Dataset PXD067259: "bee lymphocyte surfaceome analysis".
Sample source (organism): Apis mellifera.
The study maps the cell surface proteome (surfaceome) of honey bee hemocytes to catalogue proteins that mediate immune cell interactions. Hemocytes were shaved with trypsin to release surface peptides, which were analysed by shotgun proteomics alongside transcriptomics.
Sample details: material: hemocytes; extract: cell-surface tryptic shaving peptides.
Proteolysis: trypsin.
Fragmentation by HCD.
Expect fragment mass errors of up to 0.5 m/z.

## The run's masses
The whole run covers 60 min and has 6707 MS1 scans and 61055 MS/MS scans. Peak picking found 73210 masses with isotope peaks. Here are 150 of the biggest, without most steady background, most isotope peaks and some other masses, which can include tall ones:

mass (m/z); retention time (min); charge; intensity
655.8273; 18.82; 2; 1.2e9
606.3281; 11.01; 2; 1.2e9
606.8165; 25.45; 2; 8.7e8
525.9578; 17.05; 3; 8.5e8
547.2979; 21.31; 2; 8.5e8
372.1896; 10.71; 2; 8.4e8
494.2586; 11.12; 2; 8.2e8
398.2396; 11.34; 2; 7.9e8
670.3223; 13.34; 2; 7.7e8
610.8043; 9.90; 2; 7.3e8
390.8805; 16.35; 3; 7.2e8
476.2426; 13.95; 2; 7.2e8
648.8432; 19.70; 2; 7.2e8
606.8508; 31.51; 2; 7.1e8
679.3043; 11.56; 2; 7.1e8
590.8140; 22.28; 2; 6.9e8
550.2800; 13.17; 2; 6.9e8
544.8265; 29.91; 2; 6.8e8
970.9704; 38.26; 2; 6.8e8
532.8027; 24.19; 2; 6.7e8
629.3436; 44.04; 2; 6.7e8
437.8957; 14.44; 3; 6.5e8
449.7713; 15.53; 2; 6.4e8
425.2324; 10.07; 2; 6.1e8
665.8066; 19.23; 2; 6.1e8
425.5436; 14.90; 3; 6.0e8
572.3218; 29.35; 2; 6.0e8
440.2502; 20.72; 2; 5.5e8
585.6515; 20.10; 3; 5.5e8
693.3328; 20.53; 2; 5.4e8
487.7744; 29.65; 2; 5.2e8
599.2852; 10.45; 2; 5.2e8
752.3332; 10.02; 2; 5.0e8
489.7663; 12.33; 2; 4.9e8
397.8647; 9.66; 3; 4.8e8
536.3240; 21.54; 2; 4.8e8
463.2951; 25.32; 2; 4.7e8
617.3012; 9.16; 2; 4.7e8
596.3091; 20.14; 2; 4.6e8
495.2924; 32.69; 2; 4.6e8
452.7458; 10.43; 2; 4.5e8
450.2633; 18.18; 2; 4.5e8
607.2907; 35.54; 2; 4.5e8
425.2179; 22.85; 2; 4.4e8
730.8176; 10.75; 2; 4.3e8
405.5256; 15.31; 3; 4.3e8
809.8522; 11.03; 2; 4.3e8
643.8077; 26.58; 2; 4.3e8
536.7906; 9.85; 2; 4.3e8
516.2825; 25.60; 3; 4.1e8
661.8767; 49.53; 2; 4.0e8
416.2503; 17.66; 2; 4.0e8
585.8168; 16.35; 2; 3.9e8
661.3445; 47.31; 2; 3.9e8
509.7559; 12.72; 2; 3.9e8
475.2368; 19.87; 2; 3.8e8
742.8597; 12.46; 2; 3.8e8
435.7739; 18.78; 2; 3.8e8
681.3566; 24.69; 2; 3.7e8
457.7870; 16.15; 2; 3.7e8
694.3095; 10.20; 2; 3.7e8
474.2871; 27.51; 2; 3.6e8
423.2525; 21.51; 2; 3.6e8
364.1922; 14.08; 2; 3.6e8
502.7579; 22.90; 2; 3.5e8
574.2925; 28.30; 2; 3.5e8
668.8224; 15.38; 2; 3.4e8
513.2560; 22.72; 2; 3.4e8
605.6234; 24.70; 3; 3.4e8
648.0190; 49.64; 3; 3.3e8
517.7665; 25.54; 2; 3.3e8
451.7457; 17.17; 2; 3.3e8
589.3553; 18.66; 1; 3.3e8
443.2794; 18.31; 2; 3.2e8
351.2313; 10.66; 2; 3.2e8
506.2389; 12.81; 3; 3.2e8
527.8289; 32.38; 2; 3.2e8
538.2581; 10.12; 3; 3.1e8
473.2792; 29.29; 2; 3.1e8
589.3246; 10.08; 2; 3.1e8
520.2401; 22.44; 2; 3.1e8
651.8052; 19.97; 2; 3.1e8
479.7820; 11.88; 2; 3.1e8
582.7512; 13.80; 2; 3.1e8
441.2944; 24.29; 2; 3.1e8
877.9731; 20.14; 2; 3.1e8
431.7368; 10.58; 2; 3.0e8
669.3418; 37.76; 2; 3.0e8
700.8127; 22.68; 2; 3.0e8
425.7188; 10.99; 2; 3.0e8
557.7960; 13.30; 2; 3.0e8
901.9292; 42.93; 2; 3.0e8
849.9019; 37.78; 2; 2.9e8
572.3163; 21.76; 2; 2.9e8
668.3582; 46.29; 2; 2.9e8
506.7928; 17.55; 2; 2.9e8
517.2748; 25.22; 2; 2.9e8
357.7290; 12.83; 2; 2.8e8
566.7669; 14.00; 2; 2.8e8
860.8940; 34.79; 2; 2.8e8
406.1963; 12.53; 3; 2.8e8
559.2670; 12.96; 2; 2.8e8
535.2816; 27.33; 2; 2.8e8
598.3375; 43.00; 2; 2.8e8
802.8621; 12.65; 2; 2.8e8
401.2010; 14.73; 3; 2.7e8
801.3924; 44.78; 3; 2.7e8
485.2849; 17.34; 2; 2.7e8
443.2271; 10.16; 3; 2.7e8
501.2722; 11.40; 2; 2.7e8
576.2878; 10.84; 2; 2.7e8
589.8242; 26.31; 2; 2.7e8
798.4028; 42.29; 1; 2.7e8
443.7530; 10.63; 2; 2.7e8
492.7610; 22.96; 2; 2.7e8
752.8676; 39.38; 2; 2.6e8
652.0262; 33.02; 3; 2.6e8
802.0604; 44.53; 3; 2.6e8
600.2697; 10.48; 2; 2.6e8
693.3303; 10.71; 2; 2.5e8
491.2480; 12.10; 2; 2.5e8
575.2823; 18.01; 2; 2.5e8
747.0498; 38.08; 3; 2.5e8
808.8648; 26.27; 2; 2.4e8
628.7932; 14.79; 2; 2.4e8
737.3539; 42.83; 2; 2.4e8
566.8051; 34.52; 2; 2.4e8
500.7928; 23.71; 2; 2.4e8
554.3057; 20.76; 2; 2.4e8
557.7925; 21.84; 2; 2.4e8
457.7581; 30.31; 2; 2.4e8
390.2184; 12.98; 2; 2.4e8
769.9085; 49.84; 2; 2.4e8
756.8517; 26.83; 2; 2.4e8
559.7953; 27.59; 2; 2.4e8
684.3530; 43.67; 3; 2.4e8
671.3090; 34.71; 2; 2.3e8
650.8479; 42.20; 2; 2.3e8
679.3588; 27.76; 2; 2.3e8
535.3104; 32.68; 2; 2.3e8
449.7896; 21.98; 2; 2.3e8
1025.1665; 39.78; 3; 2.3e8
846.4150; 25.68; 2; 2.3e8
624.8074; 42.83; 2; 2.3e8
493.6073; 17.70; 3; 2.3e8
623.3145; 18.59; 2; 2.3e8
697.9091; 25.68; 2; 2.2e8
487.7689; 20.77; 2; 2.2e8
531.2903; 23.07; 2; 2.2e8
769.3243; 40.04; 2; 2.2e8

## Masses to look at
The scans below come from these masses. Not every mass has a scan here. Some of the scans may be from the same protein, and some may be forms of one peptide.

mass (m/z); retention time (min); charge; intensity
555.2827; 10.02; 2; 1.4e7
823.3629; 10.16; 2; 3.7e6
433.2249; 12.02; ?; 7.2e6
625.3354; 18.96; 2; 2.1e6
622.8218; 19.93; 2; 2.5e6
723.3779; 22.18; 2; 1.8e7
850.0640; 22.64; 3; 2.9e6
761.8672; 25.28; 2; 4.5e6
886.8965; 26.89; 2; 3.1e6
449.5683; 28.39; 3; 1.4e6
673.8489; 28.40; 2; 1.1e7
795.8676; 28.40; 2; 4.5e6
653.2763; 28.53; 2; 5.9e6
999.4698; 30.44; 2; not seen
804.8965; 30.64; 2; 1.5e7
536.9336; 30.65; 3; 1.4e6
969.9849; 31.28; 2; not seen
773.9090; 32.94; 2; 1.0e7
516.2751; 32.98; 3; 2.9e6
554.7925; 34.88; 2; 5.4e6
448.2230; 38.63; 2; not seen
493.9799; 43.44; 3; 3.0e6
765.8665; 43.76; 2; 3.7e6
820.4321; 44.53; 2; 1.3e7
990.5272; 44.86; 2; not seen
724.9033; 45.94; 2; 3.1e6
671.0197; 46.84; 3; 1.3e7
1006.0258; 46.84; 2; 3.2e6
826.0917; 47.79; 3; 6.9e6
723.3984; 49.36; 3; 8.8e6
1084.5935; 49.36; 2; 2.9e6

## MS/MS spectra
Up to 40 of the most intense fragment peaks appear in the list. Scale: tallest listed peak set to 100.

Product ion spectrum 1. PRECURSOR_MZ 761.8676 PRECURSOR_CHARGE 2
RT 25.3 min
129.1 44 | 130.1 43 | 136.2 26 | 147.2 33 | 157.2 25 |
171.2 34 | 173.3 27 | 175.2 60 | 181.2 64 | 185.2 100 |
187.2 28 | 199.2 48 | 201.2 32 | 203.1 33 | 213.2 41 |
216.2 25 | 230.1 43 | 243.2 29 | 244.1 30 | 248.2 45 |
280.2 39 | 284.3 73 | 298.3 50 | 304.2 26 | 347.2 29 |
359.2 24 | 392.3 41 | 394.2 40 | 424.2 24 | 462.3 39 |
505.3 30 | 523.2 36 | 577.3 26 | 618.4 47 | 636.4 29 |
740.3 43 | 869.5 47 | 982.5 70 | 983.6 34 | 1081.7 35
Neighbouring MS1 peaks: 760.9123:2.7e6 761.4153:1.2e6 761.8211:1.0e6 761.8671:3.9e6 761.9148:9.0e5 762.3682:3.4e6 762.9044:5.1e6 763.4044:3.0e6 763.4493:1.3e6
Best hit: AGDPTVLEYDDVTK
Match confidence: high
Next best: none
Peak assignments: [(129.1, "b2"), (136.2, "imm. Y"), (147.2, "y1"), (216.2, "a3"), (244.1, "b3"), (248.2, "y2"), (347.2, "y3"), (424.2, "b5-18"), (462.3, "y4"), (523.2, "b6-18"), (577.3, "y5"), (636.4, "b7-18"), (740.3, "y6"), (869.5, "y7"), (982.5, "y8"), (983.6, "y8+i"), (1081.7, "y9")]

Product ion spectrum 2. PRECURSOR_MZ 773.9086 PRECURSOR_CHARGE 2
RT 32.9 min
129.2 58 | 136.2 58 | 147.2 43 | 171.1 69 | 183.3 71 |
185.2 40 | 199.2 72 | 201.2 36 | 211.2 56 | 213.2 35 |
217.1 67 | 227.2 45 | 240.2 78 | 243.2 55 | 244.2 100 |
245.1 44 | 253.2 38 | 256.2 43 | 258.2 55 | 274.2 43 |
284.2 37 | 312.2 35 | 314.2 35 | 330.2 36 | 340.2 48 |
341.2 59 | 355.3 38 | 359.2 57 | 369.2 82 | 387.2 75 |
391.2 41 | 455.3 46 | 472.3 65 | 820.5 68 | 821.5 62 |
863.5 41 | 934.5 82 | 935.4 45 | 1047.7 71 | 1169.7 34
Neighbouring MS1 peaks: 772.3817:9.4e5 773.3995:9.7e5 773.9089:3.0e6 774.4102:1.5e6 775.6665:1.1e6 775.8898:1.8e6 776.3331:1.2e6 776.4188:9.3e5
Best hit: LGSEILATEQNFPK
Match confidence: high
Next best: none
Peak assignments: [(129.2, "y1-18"), (147.2, "y1"), (171.1, "b2"), (240.2, "b3-18"), (244.2, "y2"), (258.2, "b3"), (369.2, "b4-18"), (387.2, "b4"), (391.2, "y3"), (472.3, "a5"), (863.5, "y7"), (934.5, "y8"), (935.4, "y8+i"), (1047.7, "y9")]

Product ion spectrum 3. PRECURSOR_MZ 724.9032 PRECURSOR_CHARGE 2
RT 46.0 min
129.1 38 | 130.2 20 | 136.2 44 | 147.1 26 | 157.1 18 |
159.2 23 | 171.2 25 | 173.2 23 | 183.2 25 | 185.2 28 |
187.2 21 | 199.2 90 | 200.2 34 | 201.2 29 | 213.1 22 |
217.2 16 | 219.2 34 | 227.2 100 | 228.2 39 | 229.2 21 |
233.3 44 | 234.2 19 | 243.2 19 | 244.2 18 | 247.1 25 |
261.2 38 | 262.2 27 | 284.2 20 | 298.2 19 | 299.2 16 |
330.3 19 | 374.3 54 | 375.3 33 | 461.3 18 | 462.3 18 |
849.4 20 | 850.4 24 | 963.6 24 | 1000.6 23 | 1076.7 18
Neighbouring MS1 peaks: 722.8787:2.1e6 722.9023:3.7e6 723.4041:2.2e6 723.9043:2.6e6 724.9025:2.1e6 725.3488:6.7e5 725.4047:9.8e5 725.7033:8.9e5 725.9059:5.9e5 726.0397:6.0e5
Best hit: ILFLLSADDSNIK
Match confidence: fairly high
Next best: none
Peak assignments: [(129.1, "y1-18"), (147.1, "y1"), (199.2, "a2"), (227.2, "b2"), (243.2, "y2-17"), (374.3, "y3 or b3"), (461.3, "y4"), (849.4, "y8")]

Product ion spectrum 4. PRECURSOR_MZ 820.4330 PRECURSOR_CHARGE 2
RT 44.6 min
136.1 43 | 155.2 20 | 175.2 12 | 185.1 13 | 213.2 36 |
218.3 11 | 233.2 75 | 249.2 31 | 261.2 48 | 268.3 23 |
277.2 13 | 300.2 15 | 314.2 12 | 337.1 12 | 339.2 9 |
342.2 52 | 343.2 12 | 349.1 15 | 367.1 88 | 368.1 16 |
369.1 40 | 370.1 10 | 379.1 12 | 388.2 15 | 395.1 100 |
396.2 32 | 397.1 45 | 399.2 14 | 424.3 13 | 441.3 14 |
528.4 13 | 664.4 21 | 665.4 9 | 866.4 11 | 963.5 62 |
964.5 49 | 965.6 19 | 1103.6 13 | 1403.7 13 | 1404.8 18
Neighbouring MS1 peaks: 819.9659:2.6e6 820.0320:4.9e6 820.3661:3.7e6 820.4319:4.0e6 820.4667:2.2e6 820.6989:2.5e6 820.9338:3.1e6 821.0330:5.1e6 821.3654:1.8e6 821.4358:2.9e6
Best hit: FIYISQEELEAVAK
Match confidence: fairly high
Next best: none
Peak assignments: [(136.1, "imm. Y"), (218.3, "y2"), (233.2, "a2"), (261.2, "b2"), (300.2, "y3-17"), (388.2, "y4"), (424.3, "b3"), (1103.6, "y10"), (1404.8, "b12-18")]

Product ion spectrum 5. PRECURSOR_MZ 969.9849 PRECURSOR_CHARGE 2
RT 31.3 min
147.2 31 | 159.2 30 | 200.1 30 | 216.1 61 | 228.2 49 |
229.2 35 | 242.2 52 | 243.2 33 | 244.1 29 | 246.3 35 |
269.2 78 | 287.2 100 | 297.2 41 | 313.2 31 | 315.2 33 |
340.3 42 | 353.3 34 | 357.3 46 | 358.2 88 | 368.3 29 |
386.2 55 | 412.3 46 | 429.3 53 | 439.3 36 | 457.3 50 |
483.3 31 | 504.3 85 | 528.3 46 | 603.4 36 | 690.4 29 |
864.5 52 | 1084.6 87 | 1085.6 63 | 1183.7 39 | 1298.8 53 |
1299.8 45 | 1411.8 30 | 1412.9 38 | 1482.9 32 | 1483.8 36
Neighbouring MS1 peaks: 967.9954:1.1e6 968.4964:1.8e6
Best hit: ASQVAALDVGYSSSVEEVK
Match confidence: high
Next best: none
Peak assignments: [(147.2, "y1"), (159.2, "b2"), (228.2, "y2-18"), (246.3, "y2"), (269.2, "b3-18"), (287.2, "b3"), (358.2, "a4 or y3-17"), (368.3, "b4-18"), (386.2, "b4"), (429.3, "a5"), (439.3, "b5-18"), (457.3, "b5"), (504.3, "y4"), (528.3, "b6"), (603.4, "y5"), (690.4, "y6"), (864.5, "y8"), (1084.6, "y10"), (1085.6, "y10+i"), (1183.7, "y11"), (1298.8, "y12"), (1299.8, "y12+i"), (1411.8, "y13"), (1482.9, "y14"), (1483.8, "y14+i")]

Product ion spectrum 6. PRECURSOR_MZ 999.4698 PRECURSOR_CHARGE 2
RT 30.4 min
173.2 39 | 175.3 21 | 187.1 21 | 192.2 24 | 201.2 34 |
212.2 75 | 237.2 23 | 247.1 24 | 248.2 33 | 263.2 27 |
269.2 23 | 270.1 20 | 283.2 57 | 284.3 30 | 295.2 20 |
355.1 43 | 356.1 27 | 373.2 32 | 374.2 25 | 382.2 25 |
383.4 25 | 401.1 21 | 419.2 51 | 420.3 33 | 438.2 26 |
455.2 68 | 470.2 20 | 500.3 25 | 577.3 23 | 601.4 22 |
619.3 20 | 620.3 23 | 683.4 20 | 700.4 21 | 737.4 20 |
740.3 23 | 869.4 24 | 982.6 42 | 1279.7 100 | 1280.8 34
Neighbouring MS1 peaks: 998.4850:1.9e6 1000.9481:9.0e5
Compared with scan 1, this peptide measures about 475.20 Da heavier. Shared peaks include scan 1's y2, y5, y6, y7 and y8.
Best hit: YTPNAGDPTVLEYDDVTK
Match confidence: fairly high
Next best: none
Peak assignments: [(237.2, "a2"), (247.1, "b2-18"), (248.2, "y2"), (577.3, "y5"), (740.3, "y6"), (869.4, "y7"), (982.6, "y8"), (1279.7, "y11"), (1280.8, "y11+i")]

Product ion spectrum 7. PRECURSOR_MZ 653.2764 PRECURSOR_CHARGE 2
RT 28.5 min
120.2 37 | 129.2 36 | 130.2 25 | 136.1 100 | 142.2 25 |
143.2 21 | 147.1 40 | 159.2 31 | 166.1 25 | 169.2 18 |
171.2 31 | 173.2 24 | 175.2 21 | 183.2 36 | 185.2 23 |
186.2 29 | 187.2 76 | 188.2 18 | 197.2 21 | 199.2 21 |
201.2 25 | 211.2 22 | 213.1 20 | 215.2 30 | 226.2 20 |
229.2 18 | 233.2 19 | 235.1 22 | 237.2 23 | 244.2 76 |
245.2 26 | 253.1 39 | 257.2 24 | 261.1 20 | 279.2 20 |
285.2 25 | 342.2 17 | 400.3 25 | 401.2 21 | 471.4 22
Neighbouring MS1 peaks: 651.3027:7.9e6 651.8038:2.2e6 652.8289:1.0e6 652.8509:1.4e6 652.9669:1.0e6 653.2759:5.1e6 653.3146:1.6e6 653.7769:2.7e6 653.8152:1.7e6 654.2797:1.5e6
Best hit: no confident match

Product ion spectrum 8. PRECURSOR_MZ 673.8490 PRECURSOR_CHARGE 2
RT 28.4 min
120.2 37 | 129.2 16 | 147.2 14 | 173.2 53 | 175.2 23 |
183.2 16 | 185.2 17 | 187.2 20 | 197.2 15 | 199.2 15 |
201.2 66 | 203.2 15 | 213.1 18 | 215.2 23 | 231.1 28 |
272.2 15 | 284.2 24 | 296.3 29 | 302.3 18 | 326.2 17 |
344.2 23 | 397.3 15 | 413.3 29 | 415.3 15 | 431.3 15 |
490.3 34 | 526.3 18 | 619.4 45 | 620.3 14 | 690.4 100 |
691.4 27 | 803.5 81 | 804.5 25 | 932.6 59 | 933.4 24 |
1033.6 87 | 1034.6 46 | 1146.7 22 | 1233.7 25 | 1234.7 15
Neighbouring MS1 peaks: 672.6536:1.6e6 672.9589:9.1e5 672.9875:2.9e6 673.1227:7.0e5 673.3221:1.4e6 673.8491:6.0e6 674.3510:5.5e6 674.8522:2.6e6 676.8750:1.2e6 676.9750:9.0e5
Best hit: ISITELAENSNR
Match confidence: high
Next best: none
Peak assignments: [(173.2, "a2"), (175.2, "y1"), (183.2, "b2-18"), (201.2, "b2"), (272.2, "y2-17"), (296.3, "b3-18"), (397.3, "b4-18"), (415.3, "b4"), (490.3, "y4"), (526.3, "b5-18"), (619.4, "y5"), (620.3, "y5+i"), (690.4, "y6"), (691.4, "y6+i"), (803.5, "y7"), (804.5, "y7+i"), (932.6, "y8"), (933.4, "y8+i"), (1033.6, "y9"), (1034.6, "y9+i"), (1146.7, "y10"), (1233.7, "y11"), (1234.7, "y11+i")]

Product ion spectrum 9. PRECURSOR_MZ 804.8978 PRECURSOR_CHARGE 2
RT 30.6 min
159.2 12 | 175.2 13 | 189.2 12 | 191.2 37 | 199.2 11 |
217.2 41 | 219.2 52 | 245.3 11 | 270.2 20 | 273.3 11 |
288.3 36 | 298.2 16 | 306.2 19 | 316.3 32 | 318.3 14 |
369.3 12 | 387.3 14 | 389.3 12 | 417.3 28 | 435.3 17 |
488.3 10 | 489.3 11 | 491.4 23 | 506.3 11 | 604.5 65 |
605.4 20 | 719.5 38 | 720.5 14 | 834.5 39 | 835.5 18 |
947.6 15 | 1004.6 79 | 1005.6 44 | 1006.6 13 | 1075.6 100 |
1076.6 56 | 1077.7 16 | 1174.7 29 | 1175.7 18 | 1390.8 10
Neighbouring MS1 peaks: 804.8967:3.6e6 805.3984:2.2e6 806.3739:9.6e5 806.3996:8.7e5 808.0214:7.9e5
Best hit: FASEVAGIDDLGTTGR
Match confidence: high
Next best: none
Peak assignments: [(175.2, "y1"), (191.2, "a2"), (219.2, "b2"), (288.3, "b3-18"), (306.2, "b3"), (316.3, "y3-17"), (417.3, "b4-18 or y4-17"), (435.3, "b4"), (491.4, "y5"), (506.3, "a5"), (604.5, "y6"), (605.4, "b6"), (719.5, "y7"), (720.5, "y7+i"), (834.5, "y8"), (835.5, "y8+i"), (947.6, "y9"), (1004.6, "y10"), (1075.6, "y11"), (1076.6, "y11+i"), (1174.7, "y12"), (1175.7, "b12"), (1390.8, "y14")]

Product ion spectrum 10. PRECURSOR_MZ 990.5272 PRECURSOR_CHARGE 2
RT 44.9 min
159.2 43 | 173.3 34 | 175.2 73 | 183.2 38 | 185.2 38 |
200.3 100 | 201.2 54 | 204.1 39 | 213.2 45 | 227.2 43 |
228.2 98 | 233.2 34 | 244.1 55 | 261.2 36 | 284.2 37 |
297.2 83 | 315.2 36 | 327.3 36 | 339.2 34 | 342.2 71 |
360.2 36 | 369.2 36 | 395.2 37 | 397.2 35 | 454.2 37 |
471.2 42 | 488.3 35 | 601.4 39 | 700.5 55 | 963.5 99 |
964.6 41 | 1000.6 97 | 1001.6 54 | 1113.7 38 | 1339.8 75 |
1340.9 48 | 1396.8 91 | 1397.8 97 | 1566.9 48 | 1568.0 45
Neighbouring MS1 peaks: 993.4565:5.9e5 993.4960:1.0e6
Best hit: NISVGLGPEIGQDVLQANR
Match confidence: high
Next best: none
Peak assignments: [(175.2, "y1"), (200.3, "a2"), (228.2, "b2"), (297.2, "b3-18"), (315.2, "b3"), (342.2, "y3-18"), (360.2, "y3"), (397.2, "b4-17"), (471.2, "b5"), (488.3, "y4"), (601.4, "y5"), (700.5, "y6"), (1000.6, "y9"), (1001.6, "y9+i"), (1113.7, "y10"), (1339.8, "y12"), (1340.9, "y12+i"), (1396.8, "y13"), (1397.8, "y13+i"), (1566.9, "y15"), (1568.0, "y15+i")]

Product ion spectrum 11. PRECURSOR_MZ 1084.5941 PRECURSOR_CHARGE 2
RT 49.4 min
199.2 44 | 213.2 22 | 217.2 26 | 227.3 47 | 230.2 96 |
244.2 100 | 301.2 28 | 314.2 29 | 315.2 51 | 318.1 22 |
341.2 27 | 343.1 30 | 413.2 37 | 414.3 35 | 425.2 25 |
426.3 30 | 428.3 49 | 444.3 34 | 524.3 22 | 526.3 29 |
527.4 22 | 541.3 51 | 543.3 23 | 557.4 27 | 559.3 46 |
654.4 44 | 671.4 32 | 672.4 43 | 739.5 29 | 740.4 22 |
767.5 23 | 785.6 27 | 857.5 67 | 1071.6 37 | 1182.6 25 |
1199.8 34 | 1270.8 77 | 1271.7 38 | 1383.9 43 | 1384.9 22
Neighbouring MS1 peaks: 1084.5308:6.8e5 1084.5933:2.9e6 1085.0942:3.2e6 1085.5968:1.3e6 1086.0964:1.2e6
Best hit: ILSETQLLAQTIGENIEAPK
Match confidence: high
Next best: none
Peak assignments: [(199.2, "a2"), (227.3, "b2"), (244.2, "y2"), (314.2, "b3"), (315.2, "y3"), (425.2, "b4-18"), (426.3, "y4-18 or b4-17"), (444.3, "y4"), (526.3, "b5-18"), (557.4, "y5"), (671.4, "y6"), (672.4, "b6"), (767.5, "b7-18"), (785.6, "b7"), (857.5, "y8"), (1071.6, "y10"), (1182.6, "y11-17"), (1199.8, "y11"), (1270.8, "y12"), (1271.7, "y12+i"), (1383.9, "y13"), (1384.9, "y13+i")]

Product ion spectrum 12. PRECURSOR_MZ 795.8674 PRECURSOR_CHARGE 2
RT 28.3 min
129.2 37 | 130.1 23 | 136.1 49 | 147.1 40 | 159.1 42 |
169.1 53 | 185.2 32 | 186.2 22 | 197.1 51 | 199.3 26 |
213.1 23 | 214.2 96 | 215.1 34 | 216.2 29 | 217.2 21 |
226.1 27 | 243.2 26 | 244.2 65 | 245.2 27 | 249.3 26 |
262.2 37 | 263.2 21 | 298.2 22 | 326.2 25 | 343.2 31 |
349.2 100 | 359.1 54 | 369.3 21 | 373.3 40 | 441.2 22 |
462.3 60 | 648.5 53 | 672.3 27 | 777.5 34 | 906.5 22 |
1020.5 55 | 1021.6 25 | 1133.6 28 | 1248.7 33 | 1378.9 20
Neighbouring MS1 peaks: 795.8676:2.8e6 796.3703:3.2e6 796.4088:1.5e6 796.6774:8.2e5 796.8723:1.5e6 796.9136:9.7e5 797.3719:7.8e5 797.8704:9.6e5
Best hit: VNEDINEEWLSDK
Match confidence: high
Next best: none
Peak assignments: [(129.2, "y1-18"), (147.1, "y1"), (159.1, "imm. W"), (197.1, "b2-17"), (214.2, "b2"), (244.2, "y2-18"), (262.2, "y2"), (326.2, "b3-17"), (343.2, "b3"), (349.2, "y3"), (441.2, "b4-17"), (462.3, "y4"), (648.5, "y5"), (777.5, "y6"), (906.5, "y7"), (1020.5, "y8"), (1021.6, "y8+i"), (1133.6, "y9"), (1248.7, "y10")]

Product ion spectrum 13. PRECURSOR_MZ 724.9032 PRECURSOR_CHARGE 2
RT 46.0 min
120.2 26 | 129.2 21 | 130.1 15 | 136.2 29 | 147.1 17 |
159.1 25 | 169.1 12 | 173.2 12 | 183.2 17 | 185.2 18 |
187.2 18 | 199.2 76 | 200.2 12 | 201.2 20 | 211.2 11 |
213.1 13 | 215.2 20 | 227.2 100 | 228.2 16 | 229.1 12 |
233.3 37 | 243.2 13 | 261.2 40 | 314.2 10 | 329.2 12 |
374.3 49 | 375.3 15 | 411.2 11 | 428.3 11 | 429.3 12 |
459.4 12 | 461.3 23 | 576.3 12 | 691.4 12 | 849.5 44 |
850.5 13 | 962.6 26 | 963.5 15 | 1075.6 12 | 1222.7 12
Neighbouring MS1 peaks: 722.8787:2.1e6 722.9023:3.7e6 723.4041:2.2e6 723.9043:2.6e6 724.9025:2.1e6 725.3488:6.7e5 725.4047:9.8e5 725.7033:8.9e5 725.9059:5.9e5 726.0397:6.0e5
The same precursor as scan 3 and at about the same time. Recurring here: scan 3's b2, y1, y4 and y8.
Best hit: ILFLLSADDSNIK
Match confidence: fairly high
Next best: none
Peak assignments: [(120.2, "imm. F"), (129.2, "y1-18"), (147.1, "y1"), (199.2, "a2"), (227.2, "b2"), (243.2, "y2-17"), (374.3, "y3 or b3"), (459.4, "a4"), (461.3, "y4"), (576.3, "y5"), (691.4, "y6"), (849.5, "y8"), (850.5, "y8+i"), (962.6, "y9"), (963.5, "y9+i"), (1075.6, "y10 or b10"), (1222.7, "y11")]

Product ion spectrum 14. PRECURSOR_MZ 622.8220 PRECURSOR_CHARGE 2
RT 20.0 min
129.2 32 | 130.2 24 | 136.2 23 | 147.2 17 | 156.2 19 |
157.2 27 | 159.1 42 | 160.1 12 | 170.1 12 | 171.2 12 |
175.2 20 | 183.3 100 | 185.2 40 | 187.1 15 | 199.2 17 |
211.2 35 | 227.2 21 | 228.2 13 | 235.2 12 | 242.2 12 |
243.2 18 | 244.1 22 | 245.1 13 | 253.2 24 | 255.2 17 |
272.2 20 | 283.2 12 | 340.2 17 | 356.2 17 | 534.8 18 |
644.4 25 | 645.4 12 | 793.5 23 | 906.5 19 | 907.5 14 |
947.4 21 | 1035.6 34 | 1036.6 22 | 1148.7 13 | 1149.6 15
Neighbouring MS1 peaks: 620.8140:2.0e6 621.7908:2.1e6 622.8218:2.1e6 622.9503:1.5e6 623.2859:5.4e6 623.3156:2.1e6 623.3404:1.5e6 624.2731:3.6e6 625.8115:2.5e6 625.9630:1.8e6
Best hit: IALGDQIEEEK
Match confidence: medium
Next best: none
Peak assignments: [(129.2, "y1-18"), (147.2, "y1"), (157.2, "a2"), (185.2, "b2"), (947.4, "y8")]

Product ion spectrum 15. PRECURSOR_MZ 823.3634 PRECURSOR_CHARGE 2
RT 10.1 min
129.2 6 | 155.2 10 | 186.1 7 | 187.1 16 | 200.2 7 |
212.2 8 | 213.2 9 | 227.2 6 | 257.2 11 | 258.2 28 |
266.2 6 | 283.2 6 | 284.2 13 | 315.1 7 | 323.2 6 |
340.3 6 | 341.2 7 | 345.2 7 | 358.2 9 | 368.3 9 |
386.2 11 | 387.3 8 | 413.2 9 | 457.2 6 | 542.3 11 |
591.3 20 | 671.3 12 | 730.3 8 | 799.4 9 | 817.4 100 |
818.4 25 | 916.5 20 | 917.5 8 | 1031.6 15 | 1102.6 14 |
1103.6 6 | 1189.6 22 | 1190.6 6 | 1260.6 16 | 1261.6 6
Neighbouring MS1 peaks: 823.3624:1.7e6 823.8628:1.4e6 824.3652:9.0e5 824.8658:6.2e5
Best hit: AGAGEASADVPEGEEEK
Match confidence: high
Next best: none
Peak assignments: [(200.2, "b3"), (257.2, "b4"), (258.2, "y2-18"), (358.2, "a5"), (368.3, "b5-18"), (386.2, "b5"), (457.2, "b6"), (591.3, "y5"), (730.3, "b9"), (799.4, "y7-18"), (817.4, "y7"), (818.4, "y7+i"), (916.5, "y8"), (917.5, "y8+i"), (1031.6, "y9"), (1102.6, "y10"), (1103.6, "y10+i"), (1189.6, "y11"), (1190.6, "y11+i"), (1260.6, "y12"), (1261.6, "y12+i")]

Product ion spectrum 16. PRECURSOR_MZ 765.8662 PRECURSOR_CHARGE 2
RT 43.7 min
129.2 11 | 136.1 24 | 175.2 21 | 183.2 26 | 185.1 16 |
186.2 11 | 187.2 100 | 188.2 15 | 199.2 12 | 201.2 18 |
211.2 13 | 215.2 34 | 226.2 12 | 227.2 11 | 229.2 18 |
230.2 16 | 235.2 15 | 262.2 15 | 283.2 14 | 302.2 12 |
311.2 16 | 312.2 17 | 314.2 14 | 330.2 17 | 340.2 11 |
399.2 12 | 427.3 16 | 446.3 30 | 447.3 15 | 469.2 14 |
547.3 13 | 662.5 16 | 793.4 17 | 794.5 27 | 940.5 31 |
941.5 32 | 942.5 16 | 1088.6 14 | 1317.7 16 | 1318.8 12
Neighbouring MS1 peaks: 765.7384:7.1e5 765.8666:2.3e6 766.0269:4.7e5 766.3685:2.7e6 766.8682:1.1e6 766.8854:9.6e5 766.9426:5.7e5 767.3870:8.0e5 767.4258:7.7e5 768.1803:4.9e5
Best hit: TLDNFFMTDAISR
Match confidence: high
Next best: none
Peak assignments: [(175.2, "y1"), (187.2, "a2"), (215.2, "b2"), (262.2, "y2"), (302.2, "a3"), (312.2, "b3-18"), (330.2, "b3"), (427.3, "b4-17"), (446.3, "y4"), (662.5, "y6"), (793.4, "y7"), (940.5, "y8")]

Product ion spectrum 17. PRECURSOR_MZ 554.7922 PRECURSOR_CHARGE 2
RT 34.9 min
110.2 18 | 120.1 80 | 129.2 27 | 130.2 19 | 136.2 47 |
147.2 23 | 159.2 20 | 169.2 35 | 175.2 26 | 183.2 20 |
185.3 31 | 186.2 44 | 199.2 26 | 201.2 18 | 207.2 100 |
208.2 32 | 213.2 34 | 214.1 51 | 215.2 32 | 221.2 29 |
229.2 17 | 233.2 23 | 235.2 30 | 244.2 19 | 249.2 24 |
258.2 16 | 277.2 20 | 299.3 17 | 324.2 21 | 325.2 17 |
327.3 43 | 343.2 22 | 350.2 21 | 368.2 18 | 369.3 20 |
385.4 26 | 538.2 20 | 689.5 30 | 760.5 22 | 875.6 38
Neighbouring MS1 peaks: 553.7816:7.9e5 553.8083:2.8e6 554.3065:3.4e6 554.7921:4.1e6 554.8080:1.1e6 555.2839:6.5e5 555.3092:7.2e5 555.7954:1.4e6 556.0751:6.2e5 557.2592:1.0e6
Best hit: not identified

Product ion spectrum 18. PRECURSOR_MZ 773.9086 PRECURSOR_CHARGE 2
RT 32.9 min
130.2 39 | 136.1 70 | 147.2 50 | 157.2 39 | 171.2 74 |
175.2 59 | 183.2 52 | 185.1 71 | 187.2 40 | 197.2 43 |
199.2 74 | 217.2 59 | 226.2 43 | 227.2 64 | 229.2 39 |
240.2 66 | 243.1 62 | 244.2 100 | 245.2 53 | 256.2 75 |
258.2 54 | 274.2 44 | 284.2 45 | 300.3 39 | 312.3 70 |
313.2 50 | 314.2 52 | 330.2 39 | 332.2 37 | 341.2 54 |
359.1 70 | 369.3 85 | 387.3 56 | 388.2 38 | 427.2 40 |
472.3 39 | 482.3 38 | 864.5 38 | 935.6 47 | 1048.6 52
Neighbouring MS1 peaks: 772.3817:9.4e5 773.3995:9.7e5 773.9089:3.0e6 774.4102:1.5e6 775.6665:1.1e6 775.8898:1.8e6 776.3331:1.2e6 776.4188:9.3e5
The same precursor as scan 2 and at about the same time. Recurring here: that scan's b2, b3, b4, y1 and y2.
Best hit: LGSEILATEQNFPK
Match confidence: fairly high
Next best: none
Peak assignments: [(147.2, "y1"), (171.2, "b2"), (226.2, "y2-18"), (240.2, "b3-18"), (244.2, "y2"), (258.2, "b3"), (369.3, "b4-18"), (387.3, "b4")]

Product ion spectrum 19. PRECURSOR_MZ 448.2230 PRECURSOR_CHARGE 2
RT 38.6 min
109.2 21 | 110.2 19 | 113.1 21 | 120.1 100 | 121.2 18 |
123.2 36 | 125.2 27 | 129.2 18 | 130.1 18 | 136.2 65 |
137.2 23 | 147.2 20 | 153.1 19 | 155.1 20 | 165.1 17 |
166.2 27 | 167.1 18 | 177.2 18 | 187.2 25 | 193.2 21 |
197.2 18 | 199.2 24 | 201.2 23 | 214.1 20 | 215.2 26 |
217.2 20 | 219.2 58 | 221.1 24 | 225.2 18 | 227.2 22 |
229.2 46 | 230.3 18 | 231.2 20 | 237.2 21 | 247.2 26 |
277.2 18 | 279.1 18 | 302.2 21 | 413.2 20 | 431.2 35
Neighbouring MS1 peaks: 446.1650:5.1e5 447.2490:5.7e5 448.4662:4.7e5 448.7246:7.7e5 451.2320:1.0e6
Best hit: none found

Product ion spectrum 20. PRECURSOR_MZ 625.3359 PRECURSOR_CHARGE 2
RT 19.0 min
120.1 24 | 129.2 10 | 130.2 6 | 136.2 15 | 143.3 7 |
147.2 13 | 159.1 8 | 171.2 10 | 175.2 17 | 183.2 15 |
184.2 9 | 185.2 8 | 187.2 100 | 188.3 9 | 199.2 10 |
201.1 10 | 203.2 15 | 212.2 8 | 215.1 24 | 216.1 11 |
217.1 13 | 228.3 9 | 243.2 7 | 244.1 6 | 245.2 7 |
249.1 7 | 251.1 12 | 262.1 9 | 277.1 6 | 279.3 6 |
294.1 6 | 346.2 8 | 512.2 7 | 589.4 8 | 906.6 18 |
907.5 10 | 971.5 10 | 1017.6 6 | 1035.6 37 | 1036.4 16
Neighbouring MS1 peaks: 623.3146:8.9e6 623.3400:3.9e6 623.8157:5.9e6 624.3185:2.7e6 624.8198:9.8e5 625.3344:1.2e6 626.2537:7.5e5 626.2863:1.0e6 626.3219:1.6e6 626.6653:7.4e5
Best hit: TIESTETIISR
Match confidence: high
Next best: none
Peak assignments: [(175.2, "y1"), (187.2, "a2"), (215.1, "b2"), (245.2, "y2-17"), (262.1, "y2"), (589.4, "y5"), (906.6, "y8"), (907.5, "y8+i"), (1017.6, "y9-18"), (1035.6, "y9"), (1036.4, "y9+i")]

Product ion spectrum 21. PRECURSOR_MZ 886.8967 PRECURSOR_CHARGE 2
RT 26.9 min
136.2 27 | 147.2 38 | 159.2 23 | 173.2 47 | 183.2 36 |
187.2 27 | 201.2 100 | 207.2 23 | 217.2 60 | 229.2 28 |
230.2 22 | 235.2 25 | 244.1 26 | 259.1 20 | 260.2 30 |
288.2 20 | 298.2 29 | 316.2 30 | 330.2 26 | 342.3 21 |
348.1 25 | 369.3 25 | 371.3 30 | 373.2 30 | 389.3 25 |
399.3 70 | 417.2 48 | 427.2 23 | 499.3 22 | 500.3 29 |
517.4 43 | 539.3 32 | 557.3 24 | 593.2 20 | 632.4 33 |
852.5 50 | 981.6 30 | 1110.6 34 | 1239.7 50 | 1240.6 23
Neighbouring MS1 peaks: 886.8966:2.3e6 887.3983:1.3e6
Best hit: EAFSVEEEGYDQEIK
Match confidence: high
Next best: none
Peak assignments: [(136.2, "imm. Y"), (147.2, "y1"), (173.2, "a2"), (183.2, "b2-18"), (201.2, "b2"), (260.2, "y2"), (330.2, "b3-18"), (348.1, "b3"), (389.3, "y3"), (417.2, "b4-18"), (499.3, "y4-18"), (500.3, "y4-17"), (517.4, "y4"), (632.4, "y5"), (852.5, "y7"), (981.6, "y8"), (1110.6, "y9"), (1239.7, "y10"), (1240.6, "y10+i")]

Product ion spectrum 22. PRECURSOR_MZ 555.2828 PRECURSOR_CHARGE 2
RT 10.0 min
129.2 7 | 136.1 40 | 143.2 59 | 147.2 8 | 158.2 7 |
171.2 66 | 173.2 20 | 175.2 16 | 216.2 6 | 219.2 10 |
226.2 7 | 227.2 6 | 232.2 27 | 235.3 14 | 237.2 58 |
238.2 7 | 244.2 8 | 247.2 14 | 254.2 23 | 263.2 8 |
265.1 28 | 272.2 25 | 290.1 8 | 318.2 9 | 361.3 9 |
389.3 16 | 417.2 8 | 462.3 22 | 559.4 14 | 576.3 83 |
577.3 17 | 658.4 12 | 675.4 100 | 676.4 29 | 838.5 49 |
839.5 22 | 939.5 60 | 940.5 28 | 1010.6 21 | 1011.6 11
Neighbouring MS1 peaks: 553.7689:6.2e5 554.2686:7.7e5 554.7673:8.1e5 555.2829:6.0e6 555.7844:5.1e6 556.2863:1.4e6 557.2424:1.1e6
Best hit: VATYVNTEGR
Match confidence: high
Next best: none
Peak assignments: [(136.1, "imm. Y"), (143.2, "a2"), (158.2, "y1-17"), (171.2, "b2"), (175.2, "y1"), (232.2, "y2"), (244.2, "a3"), (254.2, "b3-18"), (272.2, "b3"), (361.3, "y3"), (417.2, "b4-18"), (462.3, "y4"), (576.3, "y5"), (577.3, "y5+i"), (658.4, "y6-17"), (675.4, "y6"), (676.4, "y6+i"), (838.5, "y7"), (839.5, "y7+i"), (939.5, "y8"), (940.5, "y8+i"), (1010.6, "y9"), (1011.6, "y9+i")]

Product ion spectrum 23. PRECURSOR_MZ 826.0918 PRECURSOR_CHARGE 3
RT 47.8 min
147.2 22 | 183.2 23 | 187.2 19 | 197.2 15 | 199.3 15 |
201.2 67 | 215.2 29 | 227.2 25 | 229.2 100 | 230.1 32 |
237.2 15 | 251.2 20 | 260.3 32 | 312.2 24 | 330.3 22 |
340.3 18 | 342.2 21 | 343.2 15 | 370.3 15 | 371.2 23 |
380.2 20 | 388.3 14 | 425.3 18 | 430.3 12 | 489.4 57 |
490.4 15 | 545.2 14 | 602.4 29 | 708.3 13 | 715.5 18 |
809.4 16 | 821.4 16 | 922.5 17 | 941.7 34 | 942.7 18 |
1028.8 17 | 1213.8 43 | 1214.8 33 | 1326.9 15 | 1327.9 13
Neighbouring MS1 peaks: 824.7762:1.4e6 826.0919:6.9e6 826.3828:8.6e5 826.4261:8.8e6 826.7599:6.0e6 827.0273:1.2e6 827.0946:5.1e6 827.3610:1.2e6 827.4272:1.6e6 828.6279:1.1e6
Best hit: IDLTYDYEHLGQSPEIITQLK
Match confidence: high
Next best: none
Peak assignments: [(147.2, "y1"), (201.2, "a2"), (229.2, "b2"), (260.3, "y2"), (342.2, "b3"), (370.3, "y3-18"), (371.2, "y3-17"), (388.3, "y3"), (425.3, "b4-18"), (489.4, "y4"), (490.4, "y4+i"), (602.4, "y5"), (715.5, "y6"), (941.7, "y8"), (942.7, "y8+i"), (1028.8, "y9"), (1213.8, "y11"), (1214.8, "y11+i"), (1326.9, "y12"), (1327.9, "y12+i")]

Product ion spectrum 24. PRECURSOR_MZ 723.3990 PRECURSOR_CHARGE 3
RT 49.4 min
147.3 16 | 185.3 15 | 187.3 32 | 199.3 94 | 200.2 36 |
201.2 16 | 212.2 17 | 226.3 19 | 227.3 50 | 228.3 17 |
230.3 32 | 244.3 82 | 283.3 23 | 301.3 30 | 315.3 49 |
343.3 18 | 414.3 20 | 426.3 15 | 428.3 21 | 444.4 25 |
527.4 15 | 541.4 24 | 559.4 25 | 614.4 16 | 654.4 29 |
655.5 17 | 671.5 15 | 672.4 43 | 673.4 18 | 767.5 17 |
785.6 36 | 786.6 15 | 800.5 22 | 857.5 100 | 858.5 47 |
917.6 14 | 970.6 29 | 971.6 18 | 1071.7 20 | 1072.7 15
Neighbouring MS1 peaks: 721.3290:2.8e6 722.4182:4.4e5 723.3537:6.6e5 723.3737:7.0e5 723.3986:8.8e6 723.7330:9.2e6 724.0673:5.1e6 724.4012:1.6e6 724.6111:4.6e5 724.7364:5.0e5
Same neutral mass as scan 11, at another charge and at about the same time. Recurring here: scan 11's b6, b7, y2, y3, y4, y6, y8 and y10.
Best hit: ILSETQLLAQTIGENIEAPK
Match confidence: high
Next best: none
Peak assignments: [(147.3, "y1"), (199.3, "a2"), (226.3, "y2-18"), (227.3, "b2"), (244.3, "y2"), (315.3, "y3"), (426.3, "y4-18 or b4-17"), (444.4, "y4"), (527.4, "y10-18^2 or b5-17"), (654.4, "b6-18 or y6-17"), (671.5, "y6"), (672.4, "b6"), (673.4, "b6+i"), (767.5, "b7-18"), (785.6, "b7"), (786.6, "b7+i"), (800.5, "y7"), (857.5, "y8"), (858.5, "y8+i"), (970.6, "y9"), (1071.7, "y10"), (1072.7, "y10+i")]

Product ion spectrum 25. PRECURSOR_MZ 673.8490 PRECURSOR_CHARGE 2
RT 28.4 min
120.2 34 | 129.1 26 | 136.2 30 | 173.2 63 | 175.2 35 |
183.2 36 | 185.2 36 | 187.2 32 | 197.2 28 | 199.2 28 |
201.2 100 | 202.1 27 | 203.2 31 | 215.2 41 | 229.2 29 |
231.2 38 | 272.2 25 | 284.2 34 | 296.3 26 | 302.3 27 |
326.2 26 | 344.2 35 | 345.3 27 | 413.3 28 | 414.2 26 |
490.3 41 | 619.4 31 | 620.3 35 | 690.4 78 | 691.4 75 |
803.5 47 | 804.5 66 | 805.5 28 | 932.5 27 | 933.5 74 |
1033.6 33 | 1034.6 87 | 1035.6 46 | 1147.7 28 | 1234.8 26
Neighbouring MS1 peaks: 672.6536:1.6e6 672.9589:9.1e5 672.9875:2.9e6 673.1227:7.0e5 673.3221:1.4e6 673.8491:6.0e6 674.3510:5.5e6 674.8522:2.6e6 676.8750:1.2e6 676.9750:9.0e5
The same precursor as scan 8 and at about the same time. Recurring here: scan 8's b2, y1, y4, y5, y6, y7, y8 and y9.
Best hit: ISITELAENSNR
Match confidence: high
Next best: none
Peak assignments: [(173.2, "a2"), (175.2, "y1"), (183.2, "b2-18"), (201.2, "b2"), (272.2, "y2-17"), (296.3, "b3-18"), (490.3, "y4"), (619.4, "y5"), (690.4, "y6"), (803.5, "y7"), (932.5, "y8"), (1033.6, "y9")]

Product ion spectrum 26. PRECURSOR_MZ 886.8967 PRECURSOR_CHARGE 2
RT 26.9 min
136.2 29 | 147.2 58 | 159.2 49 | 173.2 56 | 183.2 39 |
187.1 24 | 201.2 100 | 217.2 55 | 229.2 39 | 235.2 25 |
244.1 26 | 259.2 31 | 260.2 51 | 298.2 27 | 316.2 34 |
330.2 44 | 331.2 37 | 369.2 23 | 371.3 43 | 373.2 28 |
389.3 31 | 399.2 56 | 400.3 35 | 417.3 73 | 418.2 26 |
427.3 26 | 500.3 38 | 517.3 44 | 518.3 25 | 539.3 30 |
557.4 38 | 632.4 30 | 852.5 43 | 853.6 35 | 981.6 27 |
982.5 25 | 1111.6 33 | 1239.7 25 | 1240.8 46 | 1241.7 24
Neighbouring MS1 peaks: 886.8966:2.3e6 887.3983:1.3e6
The same precursor as scan 21 and at about the same time. Shared peaks include that scan's y1, y2, y3, y4, y5, y7, y8 and y10.
Best hit: EAFSVEEEGYDQEIK
Match confidence: high
Next best: none
Peak assignments: [(136.2, "imm. Y"), (147.2, "y1"), (173.2, "a2"), (183.2, "b2-18"), (201.2, "b2"), (260.2, "y2"), (330.2, "b3-18"), (389.3, "y3"), (417.3, "b4-18"), (418.2, "b4-18+i"), (517.3, "y4"), (632.4, "y5"), (852.5, "y7"), (981.6, "y8"), (1239.7, "y10")]

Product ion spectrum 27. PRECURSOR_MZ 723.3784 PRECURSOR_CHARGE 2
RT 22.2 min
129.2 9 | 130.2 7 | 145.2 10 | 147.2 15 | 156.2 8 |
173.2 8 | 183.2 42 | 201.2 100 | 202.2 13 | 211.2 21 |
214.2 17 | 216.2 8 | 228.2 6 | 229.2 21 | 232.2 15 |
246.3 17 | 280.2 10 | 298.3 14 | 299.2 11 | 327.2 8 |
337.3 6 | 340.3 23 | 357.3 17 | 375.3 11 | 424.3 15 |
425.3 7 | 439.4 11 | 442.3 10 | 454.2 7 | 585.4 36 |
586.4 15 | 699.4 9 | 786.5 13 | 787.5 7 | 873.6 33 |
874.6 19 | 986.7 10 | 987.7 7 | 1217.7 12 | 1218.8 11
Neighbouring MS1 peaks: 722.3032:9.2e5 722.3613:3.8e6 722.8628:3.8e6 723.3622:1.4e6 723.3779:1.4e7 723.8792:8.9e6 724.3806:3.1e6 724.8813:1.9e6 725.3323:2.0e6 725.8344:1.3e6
Best hit: EVSGSLSSNPIEVK
Match confidence: high
Next best: none
Peak assignments: [(129.2, "y1-18"), (147.2, "y1"), (201.2, "a2"), (211.2, "b2-18"), (228.2, "y2-18"), (229.2, "b2"), (246.3, "y2"), (298.3, "b3-18"), (357.3, "y3-18"), (375.3, "y3"), (442.3, "b5-18"), (585.4, "y5"), (586.4, "y5+i"), (699.4, "y6"), (786.5, "y7"), (787.5, "y7+i"), (873.6, "y8"), (874.6, "y8+i"), (986.7, "y9"), (987.7, "y9+i"), (1217.7, "y12"), (1218.8, "y12+i")]

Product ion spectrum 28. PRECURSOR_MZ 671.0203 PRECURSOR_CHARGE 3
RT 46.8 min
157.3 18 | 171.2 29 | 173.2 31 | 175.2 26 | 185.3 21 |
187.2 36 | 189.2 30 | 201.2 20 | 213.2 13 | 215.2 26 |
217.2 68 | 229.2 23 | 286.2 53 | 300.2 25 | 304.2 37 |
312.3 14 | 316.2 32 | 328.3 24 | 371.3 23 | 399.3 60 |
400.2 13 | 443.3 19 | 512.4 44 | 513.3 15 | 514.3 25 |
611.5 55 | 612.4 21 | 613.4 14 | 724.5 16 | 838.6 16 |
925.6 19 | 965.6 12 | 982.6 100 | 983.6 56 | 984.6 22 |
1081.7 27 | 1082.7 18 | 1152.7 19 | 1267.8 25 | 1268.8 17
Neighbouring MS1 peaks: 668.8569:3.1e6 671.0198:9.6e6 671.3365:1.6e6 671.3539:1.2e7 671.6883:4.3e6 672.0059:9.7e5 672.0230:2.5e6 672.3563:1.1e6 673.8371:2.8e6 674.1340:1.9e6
Best hit: TDSIDVLDAVGSNIVISHR
Match confidence: high
Next best: none
Peak assignments: [(175.2, "y1"), (189.2, "a2"), (217.2, "b2"), (286.2, "b3-18"), (304.2, "b3"), (312.3, "y2"), (328.3, "y9^3"), (399.3, "y3"), (400.2, "y3+i"), (512.4, "y4"), (513.3, "y4+i"), (514.3, "b5-18"), (611.5, "y5"), (612.4, "y5+i"), (724.5, "y6"), (838.6, "y7"), (925.6, "y8"), (965.6, "y9-17"), (982.6, "y9"), (983.6, "y9+i"), (1081.7, "y10"), (1082.7, "y10+i"), (1152.7, "y11"), (1267.8, "y12"), (1268.8, "y12+i")]

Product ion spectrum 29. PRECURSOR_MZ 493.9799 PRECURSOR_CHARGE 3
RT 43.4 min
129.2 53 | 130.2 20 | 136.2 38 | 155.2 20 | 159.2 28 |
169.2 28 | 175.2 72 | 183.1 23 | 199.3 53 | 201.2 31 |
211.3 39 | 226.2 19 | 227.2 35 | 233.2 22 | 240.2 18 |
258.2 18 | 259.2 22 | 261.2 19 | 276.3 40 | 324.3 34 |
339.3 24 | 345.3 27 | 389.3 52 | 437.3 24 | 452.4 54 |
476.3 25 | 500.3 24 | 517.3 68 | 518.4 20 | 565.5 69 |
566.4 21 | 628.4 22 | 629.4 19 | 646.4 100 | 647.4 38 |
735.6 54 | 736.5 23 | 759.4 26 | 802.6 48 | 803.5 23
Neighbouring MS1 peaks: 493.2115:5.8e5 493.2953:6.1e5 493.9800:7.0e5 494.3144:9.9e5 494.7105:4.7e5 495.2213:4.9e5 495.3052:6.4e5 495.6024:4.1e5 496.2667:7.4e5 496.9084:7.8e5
Best hit: KPLIILGVEQLTR
Match confidence: high
Next best: none
Peak assignments: [(175.2, "y1"), (226.2, "b2"), (258.2, "y2-18"), (259.2, "y2-17 or y4^2"), (276.3, "y2"), (339.3, "b3"), (389.3, "y3"), (452.4, "b4"), (500.3, "y4-17"), (517.3, "y4"), (518.4, "y4+i"), (565.5, "b5"), (566.4, "b5+i"), (646.4, "y5"), (647.4, "y5+i"), (735.6, "b7"), (736.5, "b7+i"), (802.6, "y7"), (803.5, "y7+i")]

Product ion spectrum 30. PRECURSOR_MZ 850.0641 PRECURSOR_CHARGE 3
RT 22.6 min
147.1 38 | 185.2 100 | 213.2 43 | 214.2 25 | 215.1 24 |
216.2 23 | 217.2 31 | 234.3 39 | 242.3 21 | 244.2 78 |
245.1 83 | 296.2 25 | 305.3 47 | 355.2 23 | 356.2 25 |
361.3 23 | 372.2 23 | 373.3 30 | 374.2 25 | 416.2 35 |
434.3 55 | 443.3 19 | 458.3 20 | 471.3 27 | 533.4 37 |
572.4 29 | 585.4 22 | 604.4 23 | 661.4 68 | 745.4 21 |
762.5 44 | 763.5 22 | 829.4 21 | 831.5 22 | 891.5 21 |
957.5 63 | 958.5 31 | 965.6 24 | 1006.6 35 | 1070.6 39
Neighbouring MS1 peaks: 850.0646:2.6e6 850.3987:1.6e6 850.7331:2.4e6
Best hit: LVNEEKDEIVDEEDETGAVEASK
Match confidence: high
Next best: none
Peak assignments: [(147.1, "y1"), (185.2, "a2"), (213.2, "b2"), (234.3, "y2"), (305.3, "y3"), (434.3, "y4"), (533.4, "y5"), (585.4, "b5 or b10^2"), (604.4, "y6"), (661.4, "y7"), (745.4, "y8-17"), (762.5, "y8"), (763.5, "y8+i"), (829.4, "b14^2"), (891.5, "y9"), (957.5, "b8"), (958.5, "b8+i"), (1006.6, "y10"), (1070.6, "b9")]

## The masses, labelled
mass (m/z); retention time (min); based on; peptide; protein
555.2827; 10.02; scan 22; VATYVNTEGR; Ndufs1
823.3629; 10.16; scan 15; AGAGEASADVPEGEEEK; Methionine aminopeptidase 2 (A0A7M7R9Z3)
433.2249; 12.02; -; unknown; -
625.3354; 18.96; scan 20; TIESTETIISR; Glycogen debranching enzyme (A0A7M7M151)
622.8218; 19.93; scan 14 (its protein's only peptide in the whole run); IALGDQIEEEK (uncertain); Bystin (A0A7M7R6X4), if the peptide is right (rests on one peptide)
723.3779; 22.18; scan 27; EVSGSLSSNPIEVK; Ndufs1
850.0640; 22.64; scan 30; LVNEEKDEIVDEEDETGAVEASK; Methionine aminopeptidase 2 (A0A7M7R9Z3)
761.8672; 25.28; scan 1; AGDPTVLEYDDVTK; Methionine aminopeptidase 2 (A0A7M7R9Z3)
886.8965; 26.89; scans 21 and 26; EAFSVEEEGYDQEIK; DDRGK domain-containing protein 1 (A0A7M7RB86)
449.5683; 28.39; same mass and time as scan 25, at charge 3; ISITELAENSNR; DDRGK domain-containing protein 1 (A0A7M7RB86)
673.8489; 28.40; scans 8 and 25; ISITELAENSNR; DDRGK domain-containing protein 1 (A0A7M7RB86)
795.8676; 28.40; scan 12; VNEDINEEWLSDK; Ndufs1
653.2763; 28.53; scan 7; unknown; -
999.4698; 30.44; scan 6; YTPNAGDPTVLEYDDVTK; Methionine aminopeptidase 2 (A0A7M7R9Z3)
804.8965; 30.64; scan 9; FASEVAGIDDLGTTGR; Ndufs1
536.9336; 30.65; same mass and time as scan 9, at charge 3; FASEVAGIDDLGTTGR; Ndufs1
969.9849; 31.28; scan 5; ASQVAALDVGYSSSVEEVK; Ndufs1
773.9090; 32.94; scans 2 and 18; LGSEILATEQNFPK; Ndufs1
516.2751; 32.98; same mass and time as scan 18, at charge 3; LGSEILATEQNFPK; Ndufs1
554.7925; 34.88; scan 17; unknown; -
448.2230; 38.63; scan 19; unknown; -
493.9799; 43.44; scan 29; KPLIILGVEQLTR; Ndufs1
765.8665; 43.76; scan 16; TLDNFFMTDAISR; Ndufs1
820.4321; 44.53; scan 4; FIYISQEELEAVAK; DDRGK domain-containing protein 1 (A0A7M7RB86)
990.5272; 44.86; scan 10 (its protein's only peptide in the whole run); NISVGLGPEIGQDVLQANR; Regulator of gene activity protein (A0A7M6UQ76) (rests on one peptide)
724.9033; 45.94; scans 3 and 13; ILFLLSADDSNIK; Ndufs1
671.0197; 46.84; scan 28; TDSIDVLDAVGSNIVISHR; a variant or close relative of Ndufs1
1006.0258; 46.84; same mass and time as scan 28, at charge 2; TDSIDVLDAVGSNIVISHR; a variant or close relative of Ndufs1
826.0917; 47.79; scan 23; IDLTYDYEHLGQSPEIITQLK; Ndufs1
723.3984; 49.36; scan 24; ILSETQLLAQTIGENIEAPK; Ndufs1
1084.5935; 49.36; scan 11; ILSETQLLAQTIGENIEAPK; Ndufs1

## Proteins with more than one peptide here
- Scans 1, 6, 15 and 30: 4 peptides of Methionine aminopeptidase 2 (551771, A0A7M7R9Z3). These scans cover residues 15-37, 48-64 and 228-245 of its 474 residues.
- Scans 2, 3, 5, 9, 11, 12, 13, 16, 18, 22, 23, 24, 27, 28 and 29: 12 peptides of NADH-ubiquinone oxidoreductase 75 kDa subunit, mitochondrial (Ndufs1, A0A7M6W5S3) or of its close relatives.
- Scans 4, 8, 21, 25 and 26: 3 peptides of DDRGK domain-containing protein 1 (552123, A0A7M7RB86). These scans cover residues 170-184, 243-256 and 264-275 of its 290 residues.